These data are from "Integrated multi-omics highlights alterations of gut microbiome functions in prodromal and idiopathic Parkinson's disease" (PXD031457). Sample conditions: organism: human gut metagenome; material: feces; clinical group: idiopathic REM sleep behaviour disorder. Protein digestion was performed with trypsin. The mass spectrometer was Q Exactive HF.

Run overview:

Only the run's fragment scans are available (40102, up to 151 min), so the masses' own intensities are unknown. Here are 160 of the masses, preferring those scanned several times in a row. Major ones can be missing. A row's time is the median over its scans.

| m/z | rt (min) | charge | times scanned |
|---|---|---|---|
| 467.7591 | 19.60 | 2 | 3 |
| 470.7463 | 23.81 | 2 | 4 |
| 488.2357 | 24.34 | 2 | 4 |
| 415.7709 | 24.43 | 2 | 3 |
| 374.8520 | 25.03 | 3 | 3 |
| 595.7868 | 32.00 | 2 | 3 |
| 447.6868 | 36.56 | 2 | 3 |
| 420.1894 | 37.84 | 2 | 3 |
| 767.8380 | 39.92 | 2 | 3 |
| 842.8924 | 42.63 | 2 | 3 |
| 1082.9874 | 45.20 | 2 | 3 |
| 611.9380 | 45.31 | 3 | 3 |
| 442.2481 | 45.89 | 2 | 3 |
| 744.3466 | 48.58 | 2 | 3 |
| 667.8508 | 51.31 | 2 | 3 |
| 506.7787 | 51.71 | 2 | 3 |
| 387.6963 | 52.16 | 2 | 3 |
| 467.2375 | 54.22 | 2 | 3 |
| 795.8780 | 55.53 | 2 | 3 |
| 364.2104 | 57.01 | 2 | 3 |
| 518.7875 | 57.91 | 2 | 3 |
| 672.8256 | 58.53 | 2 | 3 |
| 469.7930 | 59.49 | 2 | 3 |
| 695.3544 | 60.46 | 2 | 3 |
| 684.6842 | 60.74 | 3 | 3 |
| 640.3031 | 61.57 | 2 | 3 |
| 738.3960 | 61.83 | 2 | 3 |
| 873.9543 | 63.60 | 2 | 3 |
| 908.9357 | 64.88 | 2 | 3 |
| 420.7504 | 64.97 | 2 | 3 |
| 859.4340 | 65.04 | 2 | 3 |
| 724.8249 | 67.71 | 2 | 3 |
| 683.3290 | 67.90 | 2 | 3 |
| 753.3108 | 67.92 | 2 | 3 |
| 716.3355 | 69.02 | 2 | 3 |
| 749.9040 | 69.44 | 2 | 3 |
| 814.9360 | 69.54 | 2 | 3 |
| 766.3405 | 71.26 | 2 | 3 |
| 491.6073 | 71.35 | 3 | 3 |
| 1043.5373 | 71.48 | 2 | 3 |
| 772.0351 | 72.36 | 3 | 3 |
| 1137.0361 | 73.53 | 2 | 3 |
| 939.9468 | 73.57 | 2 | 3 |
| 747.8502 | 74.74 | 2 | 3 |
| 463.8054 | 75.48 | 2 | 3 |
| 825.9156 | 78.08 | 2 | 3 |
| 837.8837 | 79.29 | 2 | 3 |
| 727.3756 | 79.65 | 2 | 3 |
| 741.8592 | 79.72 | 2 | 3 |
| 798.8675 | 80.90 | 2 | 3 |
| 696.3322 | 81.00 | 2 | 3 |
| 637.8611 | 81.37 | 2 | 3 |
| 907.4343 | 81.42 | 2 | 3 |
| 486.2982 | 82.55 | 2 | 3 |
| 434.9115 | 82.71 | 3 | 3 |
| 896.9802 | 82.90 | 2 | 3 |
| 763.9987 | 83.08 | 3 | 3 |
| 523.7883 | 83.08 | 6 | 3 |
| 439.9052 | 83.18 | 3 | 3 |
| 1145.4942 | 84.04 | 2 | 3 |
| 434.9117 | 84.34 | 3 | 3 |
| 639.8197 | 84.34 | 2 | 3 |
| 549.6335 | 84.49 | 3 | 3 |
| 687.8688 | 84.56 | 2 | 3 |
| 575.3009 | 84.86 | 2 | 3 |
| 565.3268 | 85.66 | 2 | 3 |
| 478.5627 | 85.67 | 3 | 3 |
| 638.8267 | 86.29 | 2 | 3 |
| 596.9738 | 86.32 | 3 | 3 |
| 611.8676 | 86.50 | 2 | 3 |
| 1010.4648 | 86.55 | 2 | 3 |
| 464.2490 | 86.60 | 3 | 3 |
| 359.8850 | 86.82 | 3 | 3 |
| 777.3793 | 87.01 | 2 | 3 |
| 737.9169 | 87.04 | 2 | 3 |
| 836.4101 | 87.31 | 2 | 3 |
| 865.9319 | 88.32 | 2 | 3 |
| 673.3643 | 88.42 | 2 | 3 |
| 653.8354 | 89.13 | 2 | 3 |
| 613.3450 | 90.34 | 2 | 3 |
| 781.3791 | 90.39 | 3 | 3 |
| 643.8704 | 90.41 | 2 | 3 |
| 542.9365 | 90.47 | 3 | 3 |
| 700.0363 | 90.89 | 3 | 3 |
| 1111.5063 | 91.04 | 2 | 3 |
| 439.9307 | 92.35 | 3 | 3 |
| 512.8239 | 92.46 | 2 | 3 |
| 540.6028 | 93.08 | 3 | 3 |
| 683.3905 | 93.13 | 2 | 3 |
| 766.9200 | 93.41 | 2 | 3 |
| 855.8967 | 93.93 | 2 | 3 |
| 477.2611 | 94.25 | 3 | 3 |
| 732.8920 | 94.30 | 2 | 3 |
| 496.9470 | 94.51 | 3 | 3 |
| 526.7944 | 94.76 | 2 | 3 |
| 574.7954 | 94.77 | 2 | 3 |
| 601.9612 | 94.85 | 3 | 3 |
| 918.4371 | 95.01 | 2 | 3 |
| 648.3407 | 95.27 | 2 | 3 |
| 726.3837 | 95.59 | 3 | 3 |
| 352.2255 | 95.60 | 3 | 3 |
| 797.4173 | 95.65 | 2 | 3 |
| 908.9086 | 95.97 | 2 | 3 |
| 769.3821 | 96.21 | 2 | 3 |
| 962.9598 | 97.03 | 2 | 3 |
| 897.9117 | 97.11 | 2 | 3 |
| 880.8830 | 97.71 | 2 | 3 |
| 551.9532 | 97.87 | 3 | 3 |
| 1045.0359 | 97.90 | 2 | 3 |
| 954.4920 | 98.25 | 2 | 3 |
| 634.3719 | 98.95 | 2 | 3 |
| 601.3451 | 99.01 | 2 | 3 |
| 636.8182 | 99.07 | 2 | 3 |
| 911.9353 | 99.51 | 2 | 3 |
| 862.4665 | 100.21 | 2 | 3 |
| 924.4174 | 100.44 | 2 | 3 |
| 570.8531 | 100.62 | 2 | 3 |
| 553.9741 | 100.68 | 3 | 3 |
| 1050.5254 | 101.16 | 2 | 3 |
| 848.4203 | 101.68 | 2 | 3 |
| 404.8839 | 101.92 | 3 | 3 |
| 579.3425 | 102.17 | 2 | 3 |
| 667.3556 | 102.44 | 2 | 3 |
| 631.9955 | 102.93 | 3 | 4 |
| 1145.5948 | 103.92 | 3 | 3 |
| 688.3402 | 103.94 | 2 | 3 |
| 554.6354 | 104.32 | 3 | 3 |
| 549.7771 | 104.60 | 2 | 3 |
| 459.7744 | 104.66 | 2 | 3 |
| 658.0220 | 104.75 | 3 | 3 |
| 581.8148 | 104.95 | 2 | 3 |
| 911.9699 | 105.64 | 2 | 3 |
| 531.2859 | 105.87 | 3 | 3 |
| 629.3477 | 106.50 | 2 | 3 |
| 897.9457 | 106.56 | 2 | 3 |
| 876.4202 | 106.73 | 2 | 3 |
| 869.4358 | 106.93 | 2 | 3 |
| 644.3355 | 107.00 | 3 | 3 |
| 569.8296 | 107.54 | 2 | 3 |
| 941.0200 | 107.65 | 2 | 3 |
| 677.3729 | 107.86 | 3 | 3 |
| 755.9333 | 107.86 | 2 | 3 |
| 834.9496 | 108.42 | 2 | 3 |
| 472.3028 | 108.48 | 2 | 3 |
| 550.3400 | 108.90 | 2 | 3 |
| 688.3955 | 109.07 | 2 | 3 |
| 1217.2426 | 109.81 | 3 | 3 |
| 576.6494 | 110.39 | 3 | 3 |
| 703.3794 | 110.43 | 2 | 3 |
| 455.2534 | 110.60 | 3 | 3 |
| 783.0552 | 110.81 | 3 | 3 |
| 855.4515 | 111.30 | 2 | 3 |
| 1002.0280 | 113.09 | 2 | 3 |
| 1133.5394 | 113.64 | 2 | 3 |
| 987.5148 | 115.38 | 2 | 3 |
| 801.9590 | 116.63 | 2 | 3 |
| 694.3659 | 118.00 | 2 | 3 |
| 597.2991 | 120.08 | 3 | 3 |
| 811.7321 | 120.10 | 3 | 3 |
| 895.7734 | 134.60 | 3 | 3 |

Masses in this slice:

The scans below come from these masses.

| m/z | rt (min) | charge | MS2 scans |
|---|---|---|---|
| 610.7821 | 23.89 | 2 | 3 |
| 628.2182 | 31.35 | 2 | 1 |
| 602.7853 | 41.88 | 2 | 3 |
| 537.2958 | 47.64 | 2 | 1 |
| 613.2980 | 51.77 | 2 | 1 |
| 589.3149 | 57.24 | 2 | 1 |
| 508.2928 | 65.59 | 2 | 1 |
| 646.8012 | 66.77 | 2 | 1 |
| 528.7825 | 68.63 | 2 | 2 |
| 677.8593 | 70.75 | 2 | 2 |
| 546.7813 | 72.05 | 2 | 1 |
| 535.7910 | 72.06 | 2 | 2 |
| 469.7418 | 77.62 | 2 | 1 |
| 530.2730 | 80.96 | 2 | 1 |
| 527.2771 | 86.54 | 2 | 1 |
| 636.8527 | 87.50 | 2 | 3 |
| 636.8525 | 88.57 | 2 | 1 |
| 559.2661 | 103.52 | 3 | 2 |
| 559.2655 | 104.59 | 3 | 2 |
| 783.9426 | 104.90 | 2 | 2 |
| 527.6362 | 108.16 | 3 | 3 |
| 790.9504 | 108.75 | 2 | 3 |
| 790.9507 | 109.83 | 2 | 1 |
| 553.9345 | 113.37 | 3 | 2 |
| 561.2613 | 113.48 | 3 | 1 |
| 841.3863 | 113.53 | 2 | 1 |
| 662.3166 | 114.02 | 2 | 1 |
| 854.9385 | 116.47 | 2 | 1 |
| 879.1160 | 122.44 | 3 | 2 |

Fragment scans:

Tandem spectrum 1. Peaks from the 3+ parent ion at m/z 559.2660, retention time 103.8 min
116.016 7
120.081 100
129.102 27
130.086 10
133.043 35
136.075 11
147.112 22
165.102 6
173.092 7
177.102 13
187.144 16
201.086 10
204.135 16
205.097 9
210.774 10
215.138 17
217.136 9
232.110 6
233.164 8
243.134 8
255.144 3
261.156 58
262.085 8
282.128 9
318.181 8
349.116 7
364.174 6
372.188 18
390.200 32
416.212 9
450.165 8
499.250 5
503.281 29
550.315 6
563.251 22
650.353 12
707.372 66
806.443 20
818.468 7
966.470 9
Top candidate: ITNSM[Oxidation]FC[Carbamidomethyl]VGFLEGGK
Confidence: possible, 60%
Close rivals: ITSNM[Oxidation]FC[Carbamidomethyl]VGFLEGGK, unlikely, 30%
The evidence is split between these peptides.
Interpreted peaks, assuming the first:
116.016 7 "none"
120.081 100 "Imm-F"
129.102 27 "y1-18"
130.086 10 "y1-17"
133.043 35 "Imm-C(cam)"
136.075 11 "none"
147.112 22 "y1"
165.102 6 "none"
173.092 7 "none"
177.102 13 "int GF-28"
187.144 16 "a2"
201.086 10 "none"
204.135 16 "y2"
205.097 9 "int GF"
210.774 10 "none"
215.138 17 "b2"
217.136 9 "none"
232.110 6 "none"
233.164 8 "none"
243.134 8 "int LE"
255.144 3 "none"
261.156 58 "y3"
262.085 8 "none"
282.128 9 "none"
318.181 8 "int GFL"
349.116 7 "int NSM[Oxidation]"
364.174 6 "none"
372.188 18 "y4-18"
390.200 32 "y4"
416.212 9 "b4"
450.165 8 "int TNSM[Oxidation]"
499.250 5 "b5-64"
503.281 29 "y5"
550.315 6 "none"
563.251 22 "b5"
650.353 12 "y6"
707.372 66 "y7"
806.443 20 "y8"
818.468 7 "none"
966.470 9 "y9"

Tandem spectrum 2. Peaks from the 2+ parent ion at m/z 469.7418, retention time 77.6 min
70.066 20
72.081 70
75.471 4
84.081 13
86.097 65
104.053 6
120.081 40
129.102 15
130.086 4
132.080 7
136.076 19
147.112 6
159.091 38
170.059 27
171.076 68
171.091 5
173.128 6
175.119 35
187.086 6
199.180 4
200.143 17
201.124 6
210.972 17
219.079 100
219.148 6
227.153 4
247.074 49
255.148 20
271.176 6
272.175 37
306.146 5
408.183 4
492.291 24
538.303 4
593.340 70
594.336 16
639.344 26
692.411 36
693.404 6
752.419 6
Top candidate: DMVTGFIR
Confidence: probable, 95%
Interpreted peaks:
70.066 20 "none"
72.081 70 "Imm-V"
75.471 4 "none"
84.081 13 "none"
86.097 65 "Imm-L/I"
104.053 6 "Imm-M"
120.081 40 "Imm-F"
129.102 15 "none"
130.086 4 "none"
132.080 7 "none"
136.076 19 "none"
147.112 6 "none"
159.091 38 "none"
170.059 27 "none"
171.076 68 "none"
171.091 5 "none"
173.128 6 "int VT-28"
175.119 35 "y1"
187.086 6 "none"
199.180 4 "none"
200.143 17 "none"
201.124 6 "int VT"
210.972 17 "none"
219.079 100 "a2"
219.148 6 "none"
227.153 4 "none"
247.074 49 "b2"
255.148 20 "none"
271.176 6 "y2-17"
272.175 37 "none"
306.146 5 "int TGF"
408.183 4 "none"
492.291 24 "y4"
538.303 4 "none"
593.340 70 "y5"
594.336 16 "none"
639.344 26 "none"
692.411 36 "y6"
693.404 6 "none"
752.419 6 "none"

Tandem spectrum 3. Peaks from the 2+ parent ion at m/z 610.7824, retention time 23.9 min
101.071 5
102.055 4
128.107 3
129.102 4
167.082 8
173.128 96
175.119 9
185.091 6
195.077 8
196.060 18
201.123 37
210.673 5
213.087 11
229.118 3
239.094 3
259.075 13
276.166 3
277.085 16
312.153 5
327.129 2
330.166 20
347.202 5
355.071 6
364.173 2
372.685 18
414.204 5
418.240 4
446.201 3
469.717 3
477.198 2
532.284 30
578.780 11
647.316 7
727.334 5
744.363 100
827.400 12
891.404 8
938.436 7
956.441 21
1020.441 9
Top candidate: TVEM[Oxidation]PDNAATR
Confidence: confident, 99%
Interpreted peaks:
101.071 5 "none"
102.055 4 "Imm-E"
128.107 3 "none"
129.102 4 "none"
167.082 8 "none"
173.128 96 "a2"
175.119 9 "y1"
185.091 6 "int PD-28"
195.077 8 "none"
196.060 18 "none"
201.123 37 "b2"
210.673 5 "none"
213.087 11 "int PD"
229.118 3 "int VE"
239.094 3 "none"
259.075 13 "int EM[Oxidation]-18"
276.166 3 "y2"
277.085 16 "int EM[Oxidation]"
312.153 5 "b3-18"
327.129 2 "int PDN"
330.166 20 "b3"
347.202 5 "y3"
355.071 6 "none"
364.173 2 "y7-17^2"
372.685 18 "y7^2"
414.204 5 "y8-64^2"
418.240 4 "y4"
446.201 3 "y8^2"
469.717 3 "none"
477.198 2 "b4"
532.284 30 "y5"
578.780 11 "prec-64^2"
647.316 7 "y6"
727.334 5 "y7-17"
744.363 100 "y7"
827.400 12 "y8-64"
891.404 8 "y8"
938.436 7 "none"
956.441 21 "y9-64"
1020.441 9 "y9"

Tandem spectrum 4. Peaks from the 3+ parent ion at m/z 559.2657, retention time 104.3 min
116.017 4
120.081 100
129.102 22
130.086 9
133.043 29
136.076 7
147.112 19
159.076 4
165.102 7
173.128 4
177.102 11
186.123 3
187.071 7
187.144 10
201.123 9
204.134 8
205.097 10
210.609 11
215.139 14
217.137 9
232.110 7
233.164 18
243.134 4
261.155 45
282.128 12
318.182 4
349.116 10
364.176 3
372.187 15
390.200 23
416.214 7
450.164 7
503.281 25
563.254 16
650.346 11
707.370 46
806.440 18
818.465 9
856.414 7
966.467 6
Top candidate: ITNSM[Oxidation]FC[Carbamidomethyl]VGFLEGGK
Confidence: possible, 55%
Close rivals: ITSNM[Oxidation]FC[Carbamidomethyl]VGFLEGGK, unlikely, 30%
The evidence is split between these peptides.
Interpreted peaks, assuming the first:
116.017 4 "none"
120.081 100 "Imm-F"
129.102 22 "y1-18"
130.086 9 "y1-17"
133.043 29 "Imm-C(cam)"
136.076 7 "none"
147.112 19 "y1"
159.076 4 "int EG-28"
165.102 7 "none"
173.128 4 "none"
177.102 11 "int GF-28"
186.123 3 "y2-18"
187.071 7 "int EG"
187.144 10 "a2"
201.123 9 "none"
204.134 8 "y2"
205.097 10 "int GF"
210.609 11 "none"
215.139 14 "b2"
217.137 9 "none"
232.110 7 "none"
233.164 18 "none"
243.134 4 "int LE"
261.155 45 "y3"
282.128 12 "none"
318.182 4 "int GFL"
349.116 10 "int NSM[Oxidation]"
364.176 3 "none"
372.187 15 "y4-18"
390.200 23 "y4"
416.214 7 "b4"
450.164 7 "int TNSM[Oxidation]"
503.281 25 "y5"
563.254 16 "b5"
650.346 11 "y6"
707.370 46 "y7"
806.440 18 "y8"
818.465 9 "none"
856.414 7 "none"
966.467 6 "y9"

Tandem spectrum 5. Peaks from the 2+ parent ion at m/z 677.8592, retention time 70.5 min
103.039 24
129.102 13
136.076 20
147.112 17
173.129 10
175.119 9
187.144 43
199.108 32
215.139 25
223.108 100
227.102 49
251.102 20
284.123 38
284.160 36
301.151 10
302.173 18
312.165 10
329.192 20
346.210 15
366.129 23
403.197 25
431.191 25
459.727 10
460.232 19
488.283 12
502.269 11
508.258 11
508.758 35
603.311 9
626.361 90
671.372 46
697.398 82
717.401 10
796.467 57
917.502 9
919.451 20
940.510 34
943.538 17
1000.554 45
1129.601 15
Top candidate: GAPEGFVAPVTPGR
Confidence: confident, 99%
Interpreted peaks:
103.039 24 "none"
129.102 13 "none"
136.076 20 "none"
147.112 17 "none"
173.129 10 "none"
175.119 9 "y1"
187.144 43 "none"
199.108 32 "none"
215.139 25 "none"
223.108 100 "none"
227.102 49 "none"
251.102 20 "none"
284.123 38 "int PEG"
284.160 36 "none"
301.151 10 "none"
302.173 18 "none"
312.165 10 "y3-17"
329.192 20 "y3"
346.210 15 "none"
366.129 23 "none"
403.197 25 "none"
431.191 25 "int PEGF"
459.727 10 "none"
460.232 19 "none"
488.283 12 "none"
502.269 11 "none"
508.258 11 "none"
508.758 35 "none"
603.311 9 "none"
626.361 90 "y6"
671.372 46 "none"
697.398 82 "y7"
717.401 10 "none"
796.467 57 "y8"
917.502 9 "none"
919.451 20 "none"
940.510 34 "none"
943.538 17 "y9"
1000.554 45 "y10"
1129.601 15 "y11"

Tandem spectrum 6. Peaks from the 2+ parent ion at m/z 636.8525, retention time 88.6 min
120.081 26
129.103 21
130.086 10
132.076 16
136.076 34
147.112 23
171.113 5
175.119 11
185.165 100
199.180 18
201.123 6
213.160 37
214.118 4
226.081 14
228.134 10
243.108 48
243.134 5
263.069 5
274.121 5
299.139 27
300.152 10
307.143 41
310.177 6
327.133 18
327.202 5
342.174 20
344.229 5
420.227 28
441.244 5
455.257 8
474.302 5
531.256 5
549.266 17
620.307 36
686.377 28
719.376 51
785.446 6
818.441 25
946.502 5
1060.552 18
Top candidate: VINQVVAELC[Carbamidomethyl]K
Confidence: confident, 99%
Interpreted peaks:
120.081 26 "none"
129.103 21 "y1-18"
130.086 10 "y1-17"
132.076 16 "none"
136.076 34 "none"
147.112 23 "y1"
171.113 5 "int VA"
175.119 11 "none"
185.165 100 "a2"
199.180 18 "none"
201.123 6 "none"
213.160 37 "b2"
214.118 4 "none"
226.081 14 "none"
228.134 10 "int IN"
243.108 48 "int NQ"
243.134 5 "int EL"
263.069 5 "none"
274.121 5 "int LC[Carbamidomethyl]"
299.139 27 "none"
300.152 10 "int VAE"
307.143 41 "y2"
310.177 6 "b3-17"
327.133 18 "none"
327.202 5 "b3"
342.174 20 "none"
344.229 5 "none"
420.227 28 "y3"
441.244 5 "int NQVV"
455.257 8 "b4"
474.302 5 "none"
531.256 5 "y4-18"
549.266 17 "y4"
620.307 36 "y5"
686.377 28 "none"
719.376 51 "y6"
785.446 6 "none"
818.441 25 "y7"
946.502 5 "y8"
1060.552 18 "y9"

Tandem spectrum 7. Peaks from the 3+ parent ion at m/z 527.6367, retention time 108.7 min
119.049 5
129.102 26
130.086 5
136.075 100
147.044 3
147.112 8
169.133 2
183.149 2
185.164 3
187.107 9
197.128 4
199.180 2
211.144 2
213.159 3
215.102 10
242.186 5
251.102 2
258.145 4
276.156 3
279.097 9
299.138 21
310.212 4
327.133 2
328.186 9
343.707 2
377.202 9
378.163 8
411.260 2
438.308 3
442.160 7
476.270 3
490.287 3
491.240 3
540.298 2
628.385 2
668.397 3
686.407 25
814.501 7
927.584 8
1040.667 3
Top candidate: unidentified

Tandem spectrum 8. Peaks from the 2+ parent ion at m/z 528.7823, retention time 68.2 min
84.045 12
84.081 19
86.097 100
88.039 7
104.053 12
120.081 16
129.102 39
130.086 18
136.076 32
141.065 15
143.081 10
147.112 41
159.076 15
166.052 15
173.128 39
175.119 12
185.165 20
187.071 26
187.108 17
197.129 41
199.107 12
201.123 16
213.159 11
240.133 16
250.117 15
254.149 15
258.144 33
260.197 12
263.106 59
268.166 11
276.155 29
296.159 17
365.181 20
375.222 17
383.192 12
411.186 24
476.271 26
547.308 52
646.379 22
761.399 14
Top candidate: [Gln->pyro-Glu]-QLADVATVEK
Confidence: confident, 99%
Interpreted peaks:
84.045 12 "a1"
84.081 19 "Imm-K-17"
86.097 100 "Imm-L/I"
88.039 7 "Imm-D"
104.053 12 "none"
120.081 16 "none"
129.102 39 "y1-18"
130.086 18 "y1-17"
136.076 32 "none"
141.065 15 "none"
143.081 10 "none"
147.112 41 "y1"
159.076 15 "int AD-28"
166.052 15 "none"
173.128 39 "int TV-28"
175.119 12 "none"
185.165 20 "none"
187.071 26 "int AD"
187.108 17 "none"
197.129 41 "a2"
199.107 12 "none"
201.123 16 "int TV"
213.159 11 "none"
240.133 16 "none"
250.117 15 "none"
254.149 15 "none"
258.144 33 "y2-18"
260.197 12 "none"
263.106 59 "none"
268.166 11 "a3"
276.155 29 "y2"
296.159 17 "b3"
365.181 20 "none"
375.222 17 "y3"
383.192 12 "a4"
411.186 24 "b4"
476.271 26 "y4"
547.308 52 "y5"
646.379 22 "y6"
761.399 14 "y7"

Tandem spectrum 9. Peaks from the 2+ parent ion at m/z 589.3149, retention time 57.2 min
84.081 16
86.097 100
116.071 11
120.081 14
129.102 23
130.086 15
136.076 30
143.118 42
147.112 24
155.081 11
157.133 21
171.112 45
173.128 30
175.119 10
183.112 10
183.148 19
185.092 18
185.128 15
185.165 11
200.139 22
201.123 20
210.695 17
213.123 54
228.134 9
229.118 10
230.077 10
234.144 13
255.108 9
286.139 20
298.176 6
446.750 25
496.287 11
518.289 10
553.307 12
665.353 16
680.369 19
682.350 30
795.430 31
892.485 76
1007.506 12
Top candidate: VADPIERPSPP
Confidence: confident, 99%
Interpreted peaks:
84.081 16 "none"
86.097 100 "Imm-L/I"
116.071 11 "y1"
120.081 14 "none"
129.102 23 "none"
130.086 15 "none"
136.076 30 "none"
143.118 42 "a2"
147.112 24 "none"
155.081 11 "none"
157.133 21 "none"
171.112 45 "b2"
173.128 30 "none"
175.119 10 "none"
183.112 10 "none"
183.148 19 "none"
185.092 18 "int PS"
185.128 15 "none"
185.165 11 "none"
200.139 22 "none"
201.123 20 "none"
210.695 17 "none"
213.123 54 "y2"
228.134 9 "none"
229.118 10 "none"
230.077 10 "none"
234.144 13 "none"
255.108 9 "none"
286.139 20 "b3"
298.176 6 "none"
446.750 25 "y8^2"
496.287 11 "int PIER"
518.289 10 "none"
553.307 12 "y5"
665.353 16 "none"
680.369 19 "int PIERPS"
682.350 30 "y6"
795.430 31 "y7"
892.485 76 "y8"
1007.506 12 "y9"

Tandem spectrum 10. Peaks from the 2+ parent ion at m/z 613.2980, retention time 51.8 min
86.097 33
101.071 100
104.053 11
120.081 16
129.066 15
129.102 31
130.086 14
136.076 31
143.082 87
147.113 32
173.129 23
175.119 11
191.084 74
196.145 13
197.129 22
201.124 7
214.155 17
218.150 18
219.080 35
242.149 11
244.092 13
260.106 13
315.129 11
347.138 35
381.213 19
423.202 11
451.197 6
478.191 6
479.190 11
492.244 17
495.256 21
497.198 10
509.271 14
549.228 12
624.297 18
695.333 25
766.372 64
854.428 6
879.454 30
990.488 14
Top candidate: SMQIAADQYAK
Confidence: confident, 99%
Interpreted peaks:
86.097 33 "Imm-L/I"
101.071 100 "Imm-Q"
104.053 11 "Imm-M"
120.081 16 "none"
129.066 15 "none"
129.102 31 "y1-18"
130.086 14 "y1-17"
136.076 31 "Imm-Y"
143.082 87 "int AA"
147.113 32 "y1"
173.129 23 "none"
175.119 11 "none"
191.084 74 "a2"
196.145 13 "none"
197.129 22 "none"
201.124 7 "y2-17"
214.155 17 "int QI-28"
218.150 18 "y2"
219.080 35 "b2"
242.149 11 "int QI"
244.092 13 "int DQ"
260.106 13 "int MQ"
315.129 11 "int ADQ"
347.138 35 "b3"
381.213 19 "y3"
423.202 11 "none"
451.197 6 "none"
478.191 6 "int ADQY"
479.190 11 "none"
492.244 17 "y4-17"
495.256 21 "y9-18^2"
497.198 10 "none"
509.271 14 "y4"
549.228 12 "none"
624.297 18 "y5"
695.333 25 "y6"
766.372 64 "y7"
854.428 6 "none"
879.454 30 "y8"
990.488 14 "y9-17"

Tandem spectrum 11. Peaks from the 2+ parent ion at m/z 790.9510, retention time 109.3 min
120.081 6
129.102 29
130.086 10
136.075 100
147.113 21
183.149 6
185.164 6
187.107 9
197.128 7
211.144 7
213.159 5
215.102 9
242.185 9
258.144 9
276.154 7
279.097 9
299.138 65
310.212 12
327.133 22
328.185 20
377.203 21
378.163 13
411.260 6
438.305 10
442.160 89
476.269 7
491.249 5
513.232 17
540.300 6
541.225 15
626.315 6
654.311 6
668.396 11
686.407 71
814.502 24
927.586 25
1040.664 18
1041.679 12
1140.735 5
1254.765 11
Top candidate: no peptide assigned

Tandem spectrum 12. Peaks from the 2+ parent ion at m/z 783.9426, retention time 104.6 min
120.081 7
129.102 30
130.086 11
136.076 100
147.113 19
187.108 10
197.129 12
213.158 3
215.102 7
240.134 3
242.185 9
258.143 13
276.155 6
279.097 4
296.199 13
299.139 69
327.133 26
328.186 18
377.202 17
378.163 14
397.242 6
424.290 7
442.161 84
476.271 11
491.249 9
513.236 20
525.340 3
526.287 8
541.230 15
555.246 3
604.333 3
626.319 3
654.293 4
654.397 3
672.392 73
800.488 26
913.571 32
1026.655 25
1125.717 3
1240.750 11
Top candidate: YYDVILKPVVTEK
Confidence: confident, 99%
Interpreted peaks:
120.081 7 "none"
129.102 30 "y1-18"
130.086 11 "y1-17"
136.076 100 "Imm-Y"
147.113 19 "y1"
187.108 10 "int DV-28"
197.129 12 "int PV"
213.158 3 "int VI"
215.102 7 "int DV"
240.134 3 "none"
242.185 9 "int LK"
258.143 13 "y2-18"
276.155 6 "y2"
279.097 4 "int YD"
296.199 13 "int PVV"
299.139 69 "a2"
327.133 26 "b2"
328.186 18 "y6-17^2"
377.202 17 "y3"
378.163 14 "int YDV"
397.242 6 "int PVVT"
424.290 7 "int KPVV"
442.161 84 "b3"
476.271 11 "y4"
491.249 9 "int YDVI"
513.236 20 "a4"
525.340 3 "none"
526.287 8 "int PVVTE"
541.230 15 "b4"
555.246 3 "none"
604.333 3 "none"
626.319 3 "none"
654.293 4 "none"
654.397 3 "none"
672.392 73 "y6"
800.488 26 "y7"
913.571 32 "y8"
1026.655 25 "y9"
1125.717 3 "y10"
1240.750 11 "y11"

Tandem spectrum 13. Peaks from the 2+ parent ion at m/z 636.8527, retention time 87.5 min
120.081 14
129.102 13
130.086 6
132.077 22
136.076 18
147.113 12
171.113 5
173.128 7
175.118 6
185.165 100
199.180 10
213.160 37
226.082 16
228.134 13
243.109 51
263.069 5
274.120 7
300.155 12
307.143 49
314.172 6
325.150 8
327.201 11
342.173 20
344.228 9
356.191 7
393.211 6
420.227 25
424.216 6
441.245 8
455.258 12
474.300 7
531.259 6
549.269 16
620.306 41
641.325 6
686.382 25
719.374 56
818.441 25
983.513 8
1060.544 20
Same precursor as scan 6. Shared peaks include that scan's y1, y2, y3, y4, y5, y6, y7 and y9.
Top candidate: VINQVVAELC[Carbamidomethyl]K
Confidence: confident, 99%
Interpreted peaks:
120.081 14 "none"
129.102 13 "y1-18"
130.086 6 "y1-17"
132.077 22 "none"
136.076 18 "none"
147.113 12 "y1"
171.113 5 "int VA"
173.128 7 "none"
175.118 6 "none"
185.165 100 "a2"
199.180 10 "none"
213.160 37 "b2"
226.082 16 "none"
228.134 13 "int IN"
243.109 51 "int NQ"
263.069 5 "none"
274.120 7 "int LC[Carbamidomethyl]"
300.155 12 "int VAE"
307.143 49 "y2"
314.172 6 "int AEL"
325.150 8 "none"
327.201 11 "b3"
342.173 20 "none"
344.228 9 "none"
356.191 7 "int INQ"
393.211 6 "none"
420.227 25 "y3"
424.216 6 "none"
441.245 8 "int NQVV"
455.258 12 "b4"
474.300 7 "none"
531.259 6 "y4-18"
549.269 16 "y4"
620.306 41 "y5"
641.325 6 "none"
686.382 25 "none"
719.374 56 "y6"
818.441 25 "y7"
983.513 8 "none"
1060.544 20 "y9"

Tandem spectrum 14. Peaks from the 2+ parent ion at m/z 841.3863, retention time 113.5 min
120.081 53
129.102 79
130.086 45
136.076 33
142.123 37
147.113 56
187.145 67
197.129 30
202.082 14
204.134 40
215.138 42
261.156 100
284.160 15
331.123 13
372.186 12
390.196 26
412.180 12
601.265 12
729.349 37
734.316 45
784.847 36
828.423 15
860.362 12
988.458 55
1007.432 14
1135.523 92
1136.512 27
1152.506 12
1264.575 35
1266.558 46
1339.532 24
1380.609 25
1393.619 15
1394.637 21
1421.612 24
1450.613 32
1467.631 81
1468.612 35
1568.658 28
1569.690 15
Top candidate: ITSNMFC[Carbamidomethyl]VGFLEGGK with a sodium ion in place of a proton (+21.982 Da); the site is not settled
Confidence: probable, 90%
Interpreted peaks:
120.081 53 "Imm-F"
129.102 79 "y1-18"
130.086 45 "y1-17"
136.076 33 "none"
142.123 37 "none"
147.113 56 "y1"
187.145 67 "a2"
197.129 30 "b2-18"
202.082 14 "int SN"
204.134 40 "y2"
215.138 42 "b2"
261.156 100 "y3"
284.160 15 "b3-18"
331.123 13 "none"
372.186 12 "none"
390.196 26 "none"
412.180 12 "y4"
601.265 12 "none"
729.349 37 "y7"
734.316 45 "y13^2"
784.847 36 "y14^2"
828.423 15 "y8"
860.362 12 "none"
988.458 55 "y9"
1007.432 14 "none"
1135.523 92 "y10"
1136.512 27 "none"
1152.506 12 "none"
1264.575 35 "none"
1266.558 46 "y11"
1339.532 24 "none"
1380.609 25 "y12"
1393.619 15 "a12"
1394.637 21 "none"
1421.612 24 "b12"
1450.613 32 "y13-17"
1467.631 81 "y13"
1468.612 35 "none"
1568.658 28 "y14"
1569.690 15 "none"

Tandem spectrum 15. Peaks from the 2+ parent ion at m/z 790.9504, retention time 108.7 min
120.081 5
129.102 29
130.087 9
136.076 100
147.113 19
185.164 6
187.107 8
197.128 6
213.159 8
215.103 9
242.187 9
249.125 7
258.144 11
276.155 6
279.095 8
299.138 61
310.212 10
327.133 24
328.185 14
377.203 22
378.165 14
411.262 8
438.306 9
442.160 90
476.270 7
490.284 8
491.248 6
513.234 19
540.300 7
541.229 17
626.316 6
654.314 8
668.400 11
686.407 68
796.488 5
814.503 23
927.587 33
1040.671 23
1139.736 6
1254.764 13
Top candidate: no reliable match

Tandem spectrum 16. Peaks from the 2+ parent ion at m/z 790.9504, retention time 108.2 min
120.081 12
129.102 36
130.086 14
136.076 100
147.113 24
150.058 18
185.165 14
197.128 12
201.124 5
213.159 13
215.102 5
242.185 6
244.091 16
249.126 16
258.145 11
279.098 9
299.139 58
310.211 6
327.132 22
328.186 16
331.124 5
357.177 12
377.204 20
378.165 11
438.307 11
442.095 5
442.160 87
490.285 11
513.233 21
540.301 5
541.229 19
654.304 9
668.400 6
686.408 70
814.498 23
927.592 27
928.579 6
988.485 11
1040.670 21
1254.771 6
Top candidate: unassigned

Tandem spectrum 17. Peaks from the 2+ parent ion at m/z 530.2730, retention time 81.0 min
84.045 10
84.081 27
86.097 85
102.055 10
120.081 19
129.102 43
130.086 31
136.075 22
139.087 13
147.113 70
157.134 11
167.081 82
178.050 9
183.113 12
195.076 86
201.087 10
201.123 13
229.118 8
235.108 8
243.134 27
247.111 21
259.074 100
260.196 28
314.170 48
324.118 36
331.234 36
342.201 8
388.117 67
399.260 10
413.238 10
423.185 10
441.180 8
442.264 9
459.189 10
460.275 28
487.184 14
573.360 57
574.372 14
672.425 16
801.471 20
Top candidate: [Gln->pyro-Glu]-QM[Oxidation]EVLEAIK
Confidence: confident, 99%
Interpreted peaks:
84.045 10 "a1"
84.081 27 "Imm-K-17"
86.097 85 "Imm-L/I"
102.055 10 "Imm-E"
120.081 19 "none"
129.102 43 "y1-18"
130.086 31 "y1-17"
136.075 22 "none"
139.087 13 "none"
147.113 70 "y1"
157.134 11 "none"
167.081 82 "none"
178.050 9 "none"
183.113 12 "none"
195.076 86 "b2-64"
201.087 10 "int EA"
201.123 13 "int EV-28"
229.118 8 "int EV"
235.108 8 "none"
243.134 27 "int LE"
247.111 21 "none"
259.074 100 "b2"
260.196 28 "y2"
314.170 48 "int LEA"
324.118 36 "b3-64"
331.234 36 "y3"
342.201 8 "int EVL"
388.117 67 "b3"
399.260 10 "none"
413.238 10 "int VLEA"
423.185 10 "b4-64"
441.180 8 "none"
442.264 9 "y4-18"
459.189 10 "a4"
460.275 28 "y4"
487.184 14 "b4"
573.360 57 "y5"
574.372 14 "none"
672.425 16 "y6"
801.471 20 "y7"

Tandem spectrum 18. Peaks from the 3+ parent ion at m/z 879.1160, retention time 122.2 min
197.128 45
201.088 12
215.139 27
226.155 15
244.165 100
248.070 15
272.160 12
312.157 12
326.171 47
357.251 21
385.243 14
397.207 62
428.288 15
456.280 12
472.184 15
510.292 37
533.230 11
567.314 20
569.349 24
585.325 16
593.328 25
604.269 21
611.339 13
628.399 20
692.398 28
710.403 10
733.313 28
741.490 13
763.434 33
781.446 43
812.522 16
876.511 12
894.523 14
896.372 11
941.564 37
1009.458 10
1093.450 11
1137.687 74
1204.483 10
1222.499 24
Top candidate: EISC[Carbamidomethyl]PSFSNAEYLPVEAITVAIPK
Confidence: probable, 90%
Interpreted peaks:
197.128 45 "int PV"
201.088 12 "int AE"
215.139 27 "a2"
226.155 15 "y2-18"
244.165 100 "y2"
248.070 15 "int SC[Carbamidomethyl]"
272.160 12 "int TVA"
312.157 12 "b3-18"
326.171 47 "int PVE"
357.251 21 "y3"
385.243 14 "int AITV"
397.207 62 "int PVEA"
428.288 15 "y4"
456.280 12 "none"
472.184 15 "b4-18"
510.292 37 "int PVEAI"
533.230 11 "none"
567.314 20 "none"
569.349 24 "y11^2"
585.325 16 "none"
593.328 25 "none"
604.269 21 "int PSFSNA"
611.339 13 "int PVEAIT"
628.399 20 "y6"
692.398 28 "none"
710.403 10 "none"
733.313 28 "none"
741.490 13 "y7"
763.434 33 "y14-17^2"
781.446 43 "none"
812.522 16 "y8"
876.511 12 "none"
894.523 14 "none"
896.372 11 "none"
941.564 37 "y9"
1009.458 10 "none"
1093.450 11 "b10"
1137.687 74 "y11"
1204.483 10 "b11-18"
1222.499 24 "b11"

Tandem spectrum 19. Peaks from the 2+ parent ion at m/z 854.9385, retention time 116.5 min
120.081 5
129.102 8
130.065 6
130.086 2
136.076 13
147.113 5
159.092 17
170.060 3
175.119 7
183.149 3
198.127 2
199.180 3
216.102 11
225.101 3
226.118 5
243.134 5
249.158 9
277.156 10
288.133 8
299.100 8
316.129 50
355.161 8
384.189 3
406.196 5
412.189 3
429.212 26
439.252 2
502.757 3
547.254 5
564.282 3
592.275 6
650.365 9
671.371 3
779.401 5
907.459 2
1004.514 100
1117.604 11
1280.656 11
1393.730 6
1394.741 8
Top candidate: unassigned

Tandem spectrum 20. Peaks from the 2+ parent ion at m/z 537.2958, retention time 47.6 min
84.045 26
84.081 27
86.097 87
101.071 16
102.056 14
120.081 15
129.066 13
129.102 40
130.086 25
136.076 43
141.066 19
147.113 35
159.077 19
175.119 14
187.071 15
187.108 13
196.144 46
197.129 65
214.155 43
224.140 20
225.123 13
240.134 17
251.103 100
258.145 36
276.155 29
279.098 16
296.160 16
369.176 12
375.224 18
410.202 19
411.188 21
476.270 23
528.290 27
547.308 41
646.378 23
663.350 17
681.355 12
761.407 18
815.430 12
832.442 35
Relative to scan 8, the neutral mass is about 17.03 Da heavier. The peaks in common include that scan's y1, y2, y3, y4, y5, y6 and y7.
Top candidate: QLADVATVEK
Confidence: confident, 99%
Interpreted peaks:
84.045 26 "Imm-E-18"
84.081 27 "Imm-K-17"
86.097 87 "Imm-L/I"
101.071 16 "a1"
102.056 14 "Imm-E"
120.081 15 "none"
129.066 13 "none"
129.102 40 "y1-18"
130.086 25 "y1-17"
136.076 43 "none"
141.066 19 "none"
147.113 35 "y1"
159.077 19 "int AD-28"
175.119 14 "none"
187.071 15 "int AD"
187.108 13 "none"
196.144 46 "none"
197.129 65 "none"
214.155 43 "a2"
224.140 20 "b2-18"
225.123 13 "b2-17"
240.134 17 "none"
251.103 100 "none"
258.145 36 "y2-18"
276.155 29 "y2"
279.098 16 "none"
296.160 16 "b3-17"
369.176 12 "none"
375.224 18 "y3"
410.202 19 "b4-18"
411.188 21 "b4-17"
476.270 23 "y4"
528.290 27 "prec-18^2"
547.308 41 "y5"
646.378 23 "y6"
663.350 17 "none"
681.355 12 "b7-18"
761.407 18 "y7"
815.430 12 "none"
832.442 35 "y8"

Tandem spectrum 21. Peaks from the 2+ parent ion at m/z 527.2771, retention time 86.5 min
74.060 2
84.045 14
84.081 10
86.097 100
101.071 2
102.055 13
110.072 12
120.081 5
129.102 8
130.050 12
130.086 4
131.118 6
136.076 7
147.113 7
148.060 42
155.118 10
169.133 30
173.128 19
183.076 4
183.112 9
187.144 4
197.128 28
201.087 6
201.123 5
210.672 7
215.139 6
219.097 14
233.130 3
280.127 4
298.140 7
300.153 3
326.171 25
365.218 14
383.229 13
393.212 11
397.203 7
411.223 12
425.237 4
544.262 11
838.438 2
Top candidate: [Gln->pyro-Glu]-QVSIVPVEAE
Confidence: confident, 99%
Interpreted peaks:
74.060 2 "none"
84.045 14 "a1"
84.081 10 "none"
86.097 100 "Imm-L/I"
101.071 2 "Imm-Q"
102.055 13 "Imm-E"
110.072 12 "none"
120.081 5 "none"
129.102 8 "none"
130.050 12 "y1-18"
130.086 4 "none"
131.118 6 "none"
136.076 7 "none"
147.113 7 "none"
148.060 42 "y1"
155.118 10 "none"
169.133 30 "int VP-28"
173.128 19 "int SI-28"
183.076 4 "none"
183.112 9 "a2"
187.144 4 "none"
197.128 28 "int VP"
201.087 6 "y2-18"
201.123 5 "int SI"
210.672 7 "none"
215.139 6 "none"
219.097 14 "y2"
233.130 3 "none"
280.127 4 "b3-18"
298.140 7 "b3"
300.153 3 "int VEA"
326.171 25 "int PVE"
365.218 14 "none"
383.229 13 "a4"
393.212 11 "b4-18"
397.203 7 "none"
411.223 12 "b4"
425.237 4 "int VPVE"
544.262 11 "y5"
838.438 2 "none"

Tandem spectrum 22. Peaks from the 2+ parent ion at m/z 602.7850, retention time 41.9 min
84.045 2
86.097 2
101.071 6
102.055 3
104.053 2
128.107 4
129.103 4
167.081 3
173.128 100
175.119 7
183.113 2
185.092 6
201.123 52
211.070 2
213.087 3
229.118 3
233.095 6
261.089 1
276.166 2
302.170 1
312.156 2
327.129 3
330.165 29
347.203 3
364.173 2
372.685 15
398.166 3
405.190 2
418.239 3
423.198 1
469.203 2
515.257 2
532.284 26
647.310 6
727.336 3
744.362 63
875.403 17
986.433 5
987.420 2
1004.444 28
Relative to scan 3, the neutral mass is about 15.99 Da lighter. Shared peaks include scan 3's y1, y2, y3, y4, y5, y6, y7 and y7^2. Shifted by that mass: scan 3's y8 to 875.403, y9 to 1004.444.
Top candidate: TVEMPDNAATR
Confidence: confident, 99%
Interpreted peaks:
84.045 2 "Imm-E-18"
86.097 2 "none"
101.071 6 "none"
102.055 3 "Imm-E"
104.053 2 "Imm-M"
128.107 4 "none"
129.103 4 "none"
167.081 3 "none"
173.128 100 "a2"
175.119 7 "y1"
183.113 2 "b2-18"
185.092 6 "int PD-28"
201.123 52 "b2"
211.070 2 "none"
213.087 3 "int PD"
229.118 3 "int VE"
233.095 6 "int EM-28"
261.089 1 "int EM"
276.166 2 "y2"
302.170 1 "a3"
312.156 2 "b3-18"
327.129 3 "int PDN"
330.165 29 "b3"
347.203 3 "y3"
364.173 2 "y7-17^2"
372.685 15 "y7^2"
398.166 3 "int PDNA"
405.190 2 "none"
418.239 3 "y4"
423.198 1 "none"
469.203 2 "int PDNAA"
515.257 2 "y5-17"
532.284 26 "y5"
647.310 6 "y6"
727.336 3 "y7-17"
744.362 63 "y7"
875.403 17 "y8"
986.433 5 "y9-18"
987.420 2 "y9-17"
1004.444 28 "y9"

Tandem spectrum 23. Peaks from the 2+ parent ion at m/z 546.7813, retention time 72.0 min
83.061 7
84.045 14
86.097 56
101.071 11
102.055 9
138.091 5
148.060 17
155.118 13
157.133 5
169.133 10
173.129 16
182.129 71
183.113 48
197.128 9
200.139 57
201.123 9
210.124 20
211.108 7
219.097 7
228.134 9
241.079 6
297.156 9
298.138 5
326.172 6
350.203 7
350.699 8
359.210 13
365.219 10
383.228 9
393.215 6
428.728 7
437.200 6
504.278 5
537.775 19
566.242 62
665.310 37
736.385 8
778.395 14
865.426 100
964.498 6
Top candidate: QVSIVPVEAE and a sodium ion in place of a proton (+21.982 Da), position not fixed by the fragments
Confidence: probable, 90%
Interpreted peaks:
83.061 7 "none"
84.045 14 "Imm-E-18"
86.097 56 "Imm-L/I"
101.071 11 "a1"
102.055 9 "Imm-E"
138.091 5 "none"
148.060 17 "y1"
155.118 13 "none"
157.133 5 "none"
169.133 10 "int VP-28"
173.129 16 "int SI-28"
182.129 71 "none"
183.113 48 "int SI-18"
197.128 9 "int VP"
200.139 57 "a2"
201.123 9 "int SI"
210.124 20 "b2-18"
211.108 7 "b2-17"
219.097 7 "y2"
228.134 9 "b2"
241.079 6 "none"
297.156 9 "b3-18"
298.138 5 "b3-17"
326.172 6 "none"
350.203 7 "none"
350.699 8 "none"
359.210 13 "none"
365.219 10 "none"
383.228 9 "none"
393.215 6 "none"
428.728 7 "none"
437.200 6 "none"
504.278 5 "none"
537.775 19 "prec-18^2"
566.242 62 "y5"
665.310 37 "y6"
736.385 8 "none"
778.395 14 "y7"
865.426 100 "y8"
964.498 6 "y9"

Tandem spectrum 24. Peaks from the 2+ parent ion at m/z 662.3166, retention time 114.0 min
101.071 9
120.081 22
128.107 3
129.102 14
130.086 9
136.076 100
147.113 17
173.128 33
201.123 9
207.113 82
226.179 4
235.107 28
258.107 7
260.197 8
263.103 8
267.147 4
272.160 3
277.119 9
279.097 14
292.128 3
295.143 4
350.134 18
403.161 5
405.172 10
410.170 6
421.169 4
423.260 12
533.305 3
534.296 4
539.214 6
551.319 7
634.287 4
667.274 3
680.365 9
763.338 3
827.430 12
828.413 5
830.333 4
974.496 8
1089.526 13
Top candidate: not identified

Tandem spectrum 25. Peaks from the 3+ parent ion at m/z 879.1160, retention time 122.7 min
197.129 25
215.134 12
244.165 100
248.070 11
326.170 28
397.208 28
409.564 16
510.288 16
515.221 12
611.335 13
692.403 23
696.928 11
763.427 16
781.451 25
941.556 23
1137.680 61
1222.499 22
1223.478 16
The same precursor as scan 18. The peaks in common include that scan's b11, y2, y9 and y11.
Top candidate: EISC[Carbamidomethyl]PSFSNAEYLPVEAITVAIPK
Confidence: possible, 60%
Interpreted peaks:
197.129 25 "int PV"
215.134 12 "none"
244.165 100 "y2"
248.070 11 "int SC[Carbamidomethyl]"
326.170 28 "int PVE"
397.208 28 "int PVEA"
409.564 16 "none"
510.288 16 "int PVEAI"
515.221 12 "none"
611.335 13 "none"
692.403 23 "none"
696.928 11 "none"
763.427 16 "y14-17^2"
781.451 25 "none"
941.556 23 "y9"
1137.680 61 "y11"
1222.499 22 "b11"
1223.478 16 "none"

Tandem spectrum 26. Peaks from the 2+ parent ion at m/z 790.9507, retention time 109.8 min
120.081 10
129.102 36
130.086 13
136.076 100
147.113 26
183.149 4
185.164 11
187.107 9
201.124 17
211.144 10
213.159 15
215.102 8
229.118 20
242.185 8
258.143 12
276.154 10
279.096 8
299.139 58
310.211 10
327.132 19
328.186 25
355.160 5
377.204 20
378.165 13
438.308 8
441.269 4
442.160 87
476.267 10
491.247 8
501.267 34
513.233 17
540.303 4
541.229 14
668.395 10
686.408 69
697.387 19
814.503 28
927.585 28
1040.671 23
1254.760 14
Top candidate: unassigned

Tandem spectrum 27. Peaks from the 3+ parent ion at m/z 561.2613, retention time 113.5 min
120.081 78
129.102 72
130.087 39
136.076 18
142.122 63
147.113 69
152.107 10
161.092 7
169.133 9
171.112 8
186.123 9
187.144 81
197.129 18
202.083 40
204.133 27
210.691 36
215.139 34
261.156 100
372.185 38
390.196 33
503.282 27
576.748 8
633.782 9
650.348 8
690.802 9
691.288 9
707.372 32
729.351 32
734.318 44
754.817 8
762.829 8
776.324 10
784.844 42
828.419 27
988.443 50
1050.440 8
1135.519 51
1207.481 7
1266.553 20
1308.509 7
Same neutral mass and time as scan 14, whose y3, y7, y8, y9, y10, y11, y13^2 and y14^2 are here too. So this is probably the same peptide, though this scan can't settle it alone.
Top candidate: no reliable match

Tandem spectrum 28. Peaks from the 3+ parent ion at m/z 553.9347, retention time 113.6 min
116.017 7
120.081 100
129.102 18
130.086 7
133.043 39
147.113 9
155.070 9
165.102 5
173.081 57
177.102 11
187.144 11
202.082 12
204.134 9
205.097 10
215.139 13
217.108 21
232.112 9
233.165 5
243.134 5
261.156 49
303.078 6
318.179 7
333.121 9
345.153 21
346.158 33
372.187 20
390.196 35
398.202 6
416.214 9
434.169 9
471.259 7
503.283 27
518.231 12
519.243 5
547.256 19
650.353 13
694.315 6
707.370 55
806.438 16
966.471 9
Top candidate: ITNSMFC[Carbamidomethyl]VGFLEGGK
Confidence: probable, 85%
Interpreted peaks:
116.017 7 "none"
120.081 100 "Imm-F"
129.102 18 "y1-18"
130.086 7 "y1-17"
133.043 39 "Imm-C(cam)"
147.113 9 "y1"
155.070 9 "none"
165.102 5 "none"
173.081 57 "none"
177.102 11 "int GF-28"
187.144 11 "a2"
202.082 12 "int NS"
204.134 9 "y2"
205.097 10 "int GF"
215.139 13 "b2"
217.108 21 "none"
232.112 9 "none"
233.165 5 "none"
243.134 5 "int LE"
261.156 49 "y3"
303.078 6 "none"
318.179 7 "int GFL"
333.121 9 "int NSM"
345.153 21 "none"
346.158 33 "none"
372.187 20 "y4-18"
390.196 35 "y4"
398.202 6 "b4-18"
416.214 9 "b4"
434.169 9 "int TNSM"
471.259 7 "none"
503.283 27 "y5"
518.231 12 "none"
519.243 5 "none"
547.256 19 "b5"
650.353 13 "y6"
694.315 6 "b6"
707.370 55 "y7"
806.438 16 "y8"
966.471 9 "y9"

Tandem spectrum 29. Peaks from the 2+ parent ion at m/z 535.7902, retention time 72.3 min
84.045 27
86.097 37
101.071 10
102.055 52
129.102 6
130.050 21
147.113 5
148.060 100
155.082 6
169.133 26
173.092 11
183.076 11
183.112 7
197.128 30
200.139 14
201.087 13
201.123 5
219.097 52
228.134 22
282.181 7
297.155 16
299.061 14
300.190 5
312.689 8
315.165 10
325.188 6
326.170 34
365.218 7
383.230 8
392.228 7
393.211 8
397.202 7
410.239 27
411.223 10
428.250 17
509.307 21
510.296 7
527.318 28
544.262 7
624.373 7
Relative to scan 21, this peptide measures about 17.03 Da heavier. The peaks in common include scan 21's y1, y2 and y5. Moved by the same mass: scan 21's b3 to 315.165, b4 to 428.250.
Top candidate: QVSIVPVEAE
Confidence: confident, 99%
Interpreted peaks:
84.045 27 "Imm-E-18"
86.097 37 "Imm-L/I"
101.071 10 "a1"
102.055 52 "Imm-E"
129.102 6 "none"
130.050 21 "y1-18"
147.113 5 "none"
148.060 100 "y1"
155.082 6 "none"
169.133 26 "int VP-28"
173.092 11 "none"
183.076 11 "none"
183.112 7 "int SI-18"
197.128 30 "int VP"
200.139 14 "a2"
201.087 13 "y2-18"
201.123 5 "int SI"
219.097 52 "y2"
228.134 22 "b2"
282.181 7 "int VSI-18"
297.155 16 "b3-18"
299.061 14 "none"
300.190 5 "int VSI"
312.689 8 "none"
315.165 10 "b3"
325.188 6 "none"
326.170 34 "int PVE"
365.218 7 "none"
383.230 8 "none"
392.228 7 "none"
393.211 8 "none"
397.202 7 "none"
410.239 27 "b4-18"
411.223 10 "b4-17"
428.250 17 "b4"
509.307 21 "b5-18"
510.296 7 "b5-17"
527.318 28 "b5"
544.262 7 "y5"
624.373 7 "b6"

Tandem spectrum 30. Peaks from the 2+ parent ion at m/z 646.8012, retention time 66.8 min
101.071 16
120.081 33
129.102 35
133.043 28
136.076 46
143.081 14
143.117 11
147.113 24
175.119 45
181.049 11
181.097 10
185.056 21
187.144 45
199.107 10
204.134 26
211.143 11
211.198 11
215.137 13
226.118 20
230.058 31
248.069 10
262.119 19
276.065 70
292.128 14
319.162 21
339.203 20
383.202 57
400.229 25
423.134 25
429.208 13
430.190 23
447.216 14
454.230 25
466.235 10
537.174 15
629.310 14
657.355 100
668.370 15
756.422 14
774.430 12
Top candidate: C[Carbamidomethyl]DFNVPLQDGK
Confidence: confident, 99%
Interpreted peaks:
101.071 16 "Imm-Q"
120.081 33 "Imm-F"
129.102 35 "y1-18"
133.043 28 "a1"
136.076 46 "none"
143.081 14 "none"
143.117 11 "none"
147.113 24 "y1"
175.119 45 "none"
181.049 11 "none"
181.097 10 "none"
185.056 21 "none"
187.144 45 "none"
199.107 10 "none"
204.134 26 "y2"
211.143 11 "int PL"
211.198 11 "none"
215.137 13 "none"
226.118 20 "none"
230.058 31 "none"
248.069 10 "a2"
262.119 19 "int FN"
276.065 70 "b2"
292.128 14 "none"
319.162 21 "y3"
339.203 20 "int PLQ"
383.202 57 "none"
400.229 25 "none"
423.134 25 "b3"
429.208 13 "y4-18"
430.190 23 "y4-17"
447.216 14 "y4"
454.230 25 "int PLQD"
466.235 10 "none"
537.174 15 "b4"
629.310 14 "none"
657.355 100 "y6"
668.370 15 "none"
756.422 14 "y7"
774.430 12 "none"

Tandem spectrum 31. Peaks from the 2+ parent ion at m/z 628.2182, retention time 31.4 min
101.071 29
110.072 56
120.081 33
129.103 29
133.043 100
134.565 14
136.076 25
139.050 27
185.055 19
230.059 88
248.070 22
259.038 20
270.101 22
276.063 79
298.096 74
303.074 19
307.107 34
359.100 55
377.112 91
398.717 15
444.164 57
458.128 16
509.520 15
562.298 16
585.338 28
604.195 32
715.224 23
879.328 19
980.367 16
Top candidate: C[Carbamidomethyl]DTFQC[Carbamidomethyl]HC[Carbamidomethyl]GA
Confidence: confident, 99%
Interpreted peaks:
101.071 29 "Imm-Q"
110.072 56 "Imm-H"
120.081 33 "Imm-F"
129.103 29 "none"
133.043 100 "a1"
134.565 14 "none"
136.076 25 "none"
139.050 27 "none"
185.055 19 "none"
230.059 88 "none"
248.070 22 "a2"
259.038 20 "none"
270.101 22 "int C[Carbamidomethyl]H-28"
276.063 79 "b2"
298.096 74 "int C[Carbamidomethyl]H"
303.074 19 "none"
307.107 34 "y3"
359.100 55 "b3-18"
377.112 91 "b3"
398.717 15 "none"
444.164 57 "y4"
458.128 16 "int C[Carbamidomethyl]HC[Carbamidomethyl]"
509.520 15 "none"
562.298 16 "none"
585.338 28 "none"
604.195 32 "y5"
715.224 23 "y6-17"
879.328 19 "y7"
980.367 16 "y8"

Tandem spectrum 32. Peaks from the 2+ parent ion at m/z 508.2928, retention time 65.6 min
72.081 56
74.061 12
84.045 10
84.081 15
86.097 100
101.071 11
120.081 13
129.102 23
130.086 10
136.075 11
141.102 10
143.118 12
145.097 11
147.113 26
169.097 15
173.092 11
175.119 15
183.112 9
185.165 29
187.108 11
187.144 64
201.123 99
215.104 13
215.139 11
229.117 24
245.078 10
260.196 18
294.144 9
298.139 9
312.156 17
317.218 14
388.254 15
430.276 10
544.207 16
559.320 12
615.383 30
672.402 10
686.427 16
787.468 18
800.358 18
Top candidate: DLTAGAVAGLK
Confidence: confident, 99%
Interpreted peaks:
72.081 56 "Imm-V"
74.061 12 "Imm-T"
84.045 10 "none"
84.081 15 "Imm-K-17"
86.097 100 "Imm-L/I"
101.071 11 "none"
120.081 13 "none"
129.102 23 "y1-18"
130.086 10 "y1-17"
136.075 11 "none"
141.102 10 "none"
143.118 12 "none"
145.097 11 "int TA-28"
147.113 26 "y1"
169.097 15 "none"
173.092 11 "int TA"
175.119 15 "none"
183.112 9 "none"
185.165 29 "none"
187.108 11 "none"
187.144 64 "int LT-28"
201.123 99 "a2"
215.104 13 "none"
215.139 11 "int LT"
229.117 24 "b2"
245.078 10 "none"
260.196 18 "y2"
294.144 9 "none"
298.139 9 "none"
312.156 17 "b3-18"
317.218 14 "y3"
388.254 15 "y4"
430.276 10 "none"
544.207 16 "none"
559.320 12 "none"
615.383 30 "y7"
672.402 10 "none"
686.427 16 "y8"
787.468 18 "y9"
800.358 18 "none"

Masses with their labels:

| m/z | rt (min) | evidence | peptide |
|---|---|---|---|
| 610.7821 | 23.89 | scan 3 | TVEM[Oxidation]PDNAATR |
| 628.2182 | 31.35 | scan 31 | C[Carbamidomethyl]DTFQC[Carbamidomethyl]HC[Carbamidomethyl]GA |
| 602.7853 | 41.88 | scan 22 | TVEMPDNAATR |
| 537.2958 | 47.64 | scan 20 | QLADVATVEK |
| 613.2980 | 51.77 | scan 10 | SMQIAADQYAK |
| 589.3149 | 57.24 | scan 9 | VADPIERPSPP |
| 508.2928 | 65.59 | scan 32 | DLTAGAVAGLK |
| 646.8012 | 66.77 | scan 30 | C[Carbamidomethyl]DFNVPLQDGK |
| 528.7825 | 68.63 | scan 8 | [Gln->pyro-Glu]-QLADVATVEK |
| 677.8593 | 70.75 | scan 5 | GAPEGFVAPVTPGR |
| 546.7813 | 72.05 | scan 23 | QVSIVPVEAE plus a sodium ion in place of a proton (+21.982 Da), site not determined |
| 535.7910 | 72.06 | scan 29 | QVSIVPVEAE |
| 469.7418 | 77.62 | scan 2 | DMVTGFIR |
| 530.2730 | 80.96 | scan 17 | [Gln->pyro-Glu]-QM[Oxidation]EVLEAIK |
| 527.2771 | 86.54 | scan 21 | [Gln->pyro-Glu]-QVSIVPVEAE |
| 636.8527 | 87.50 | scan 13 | VINQVVAELC[Carbamidomethyl]K |
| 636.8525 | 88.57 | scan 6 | VINQVVAELC[Carbamidomethyl]K |
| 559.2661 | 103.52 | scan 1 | ITNSM[Oxidation]FC[Carbamidomethyl]VGFLEGGK (uncertain) |
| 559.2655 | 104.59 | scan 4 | ITNSM[Oxidation]FC[Carbamidomethyl]VGFLEGGK (uncertain) |
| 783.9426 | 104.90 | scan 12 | YYDVILKPVVTEK |
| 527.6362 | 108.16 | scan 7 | unknown |
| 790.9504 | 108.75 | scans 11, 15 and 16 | unknown |
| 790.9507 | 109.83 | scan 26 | unknown |
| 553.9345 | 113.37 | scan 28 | ITNSMFC[Carbamidomethyl]VGFLEGGK |
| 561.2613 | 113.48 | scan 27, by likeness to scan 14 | ITSNMFC[Carbamidomethyl]VGFLEGGK with a sodium ion in place of a proton (+21.982 Da) (unlocalised) |
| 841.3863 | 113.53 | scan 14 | ITSNMFC[Carbamidomethyl]VGFLEGGK plus a sodium ion in place of a proton (+21.982 Da), site not determined |
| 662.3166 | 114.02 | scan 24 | unknown |
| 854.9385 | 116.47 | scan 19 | unknown |
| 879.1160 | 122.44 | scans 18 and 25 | EISC[Carbamidomethyl]PSFSNAEYLPVEAITVAIPK |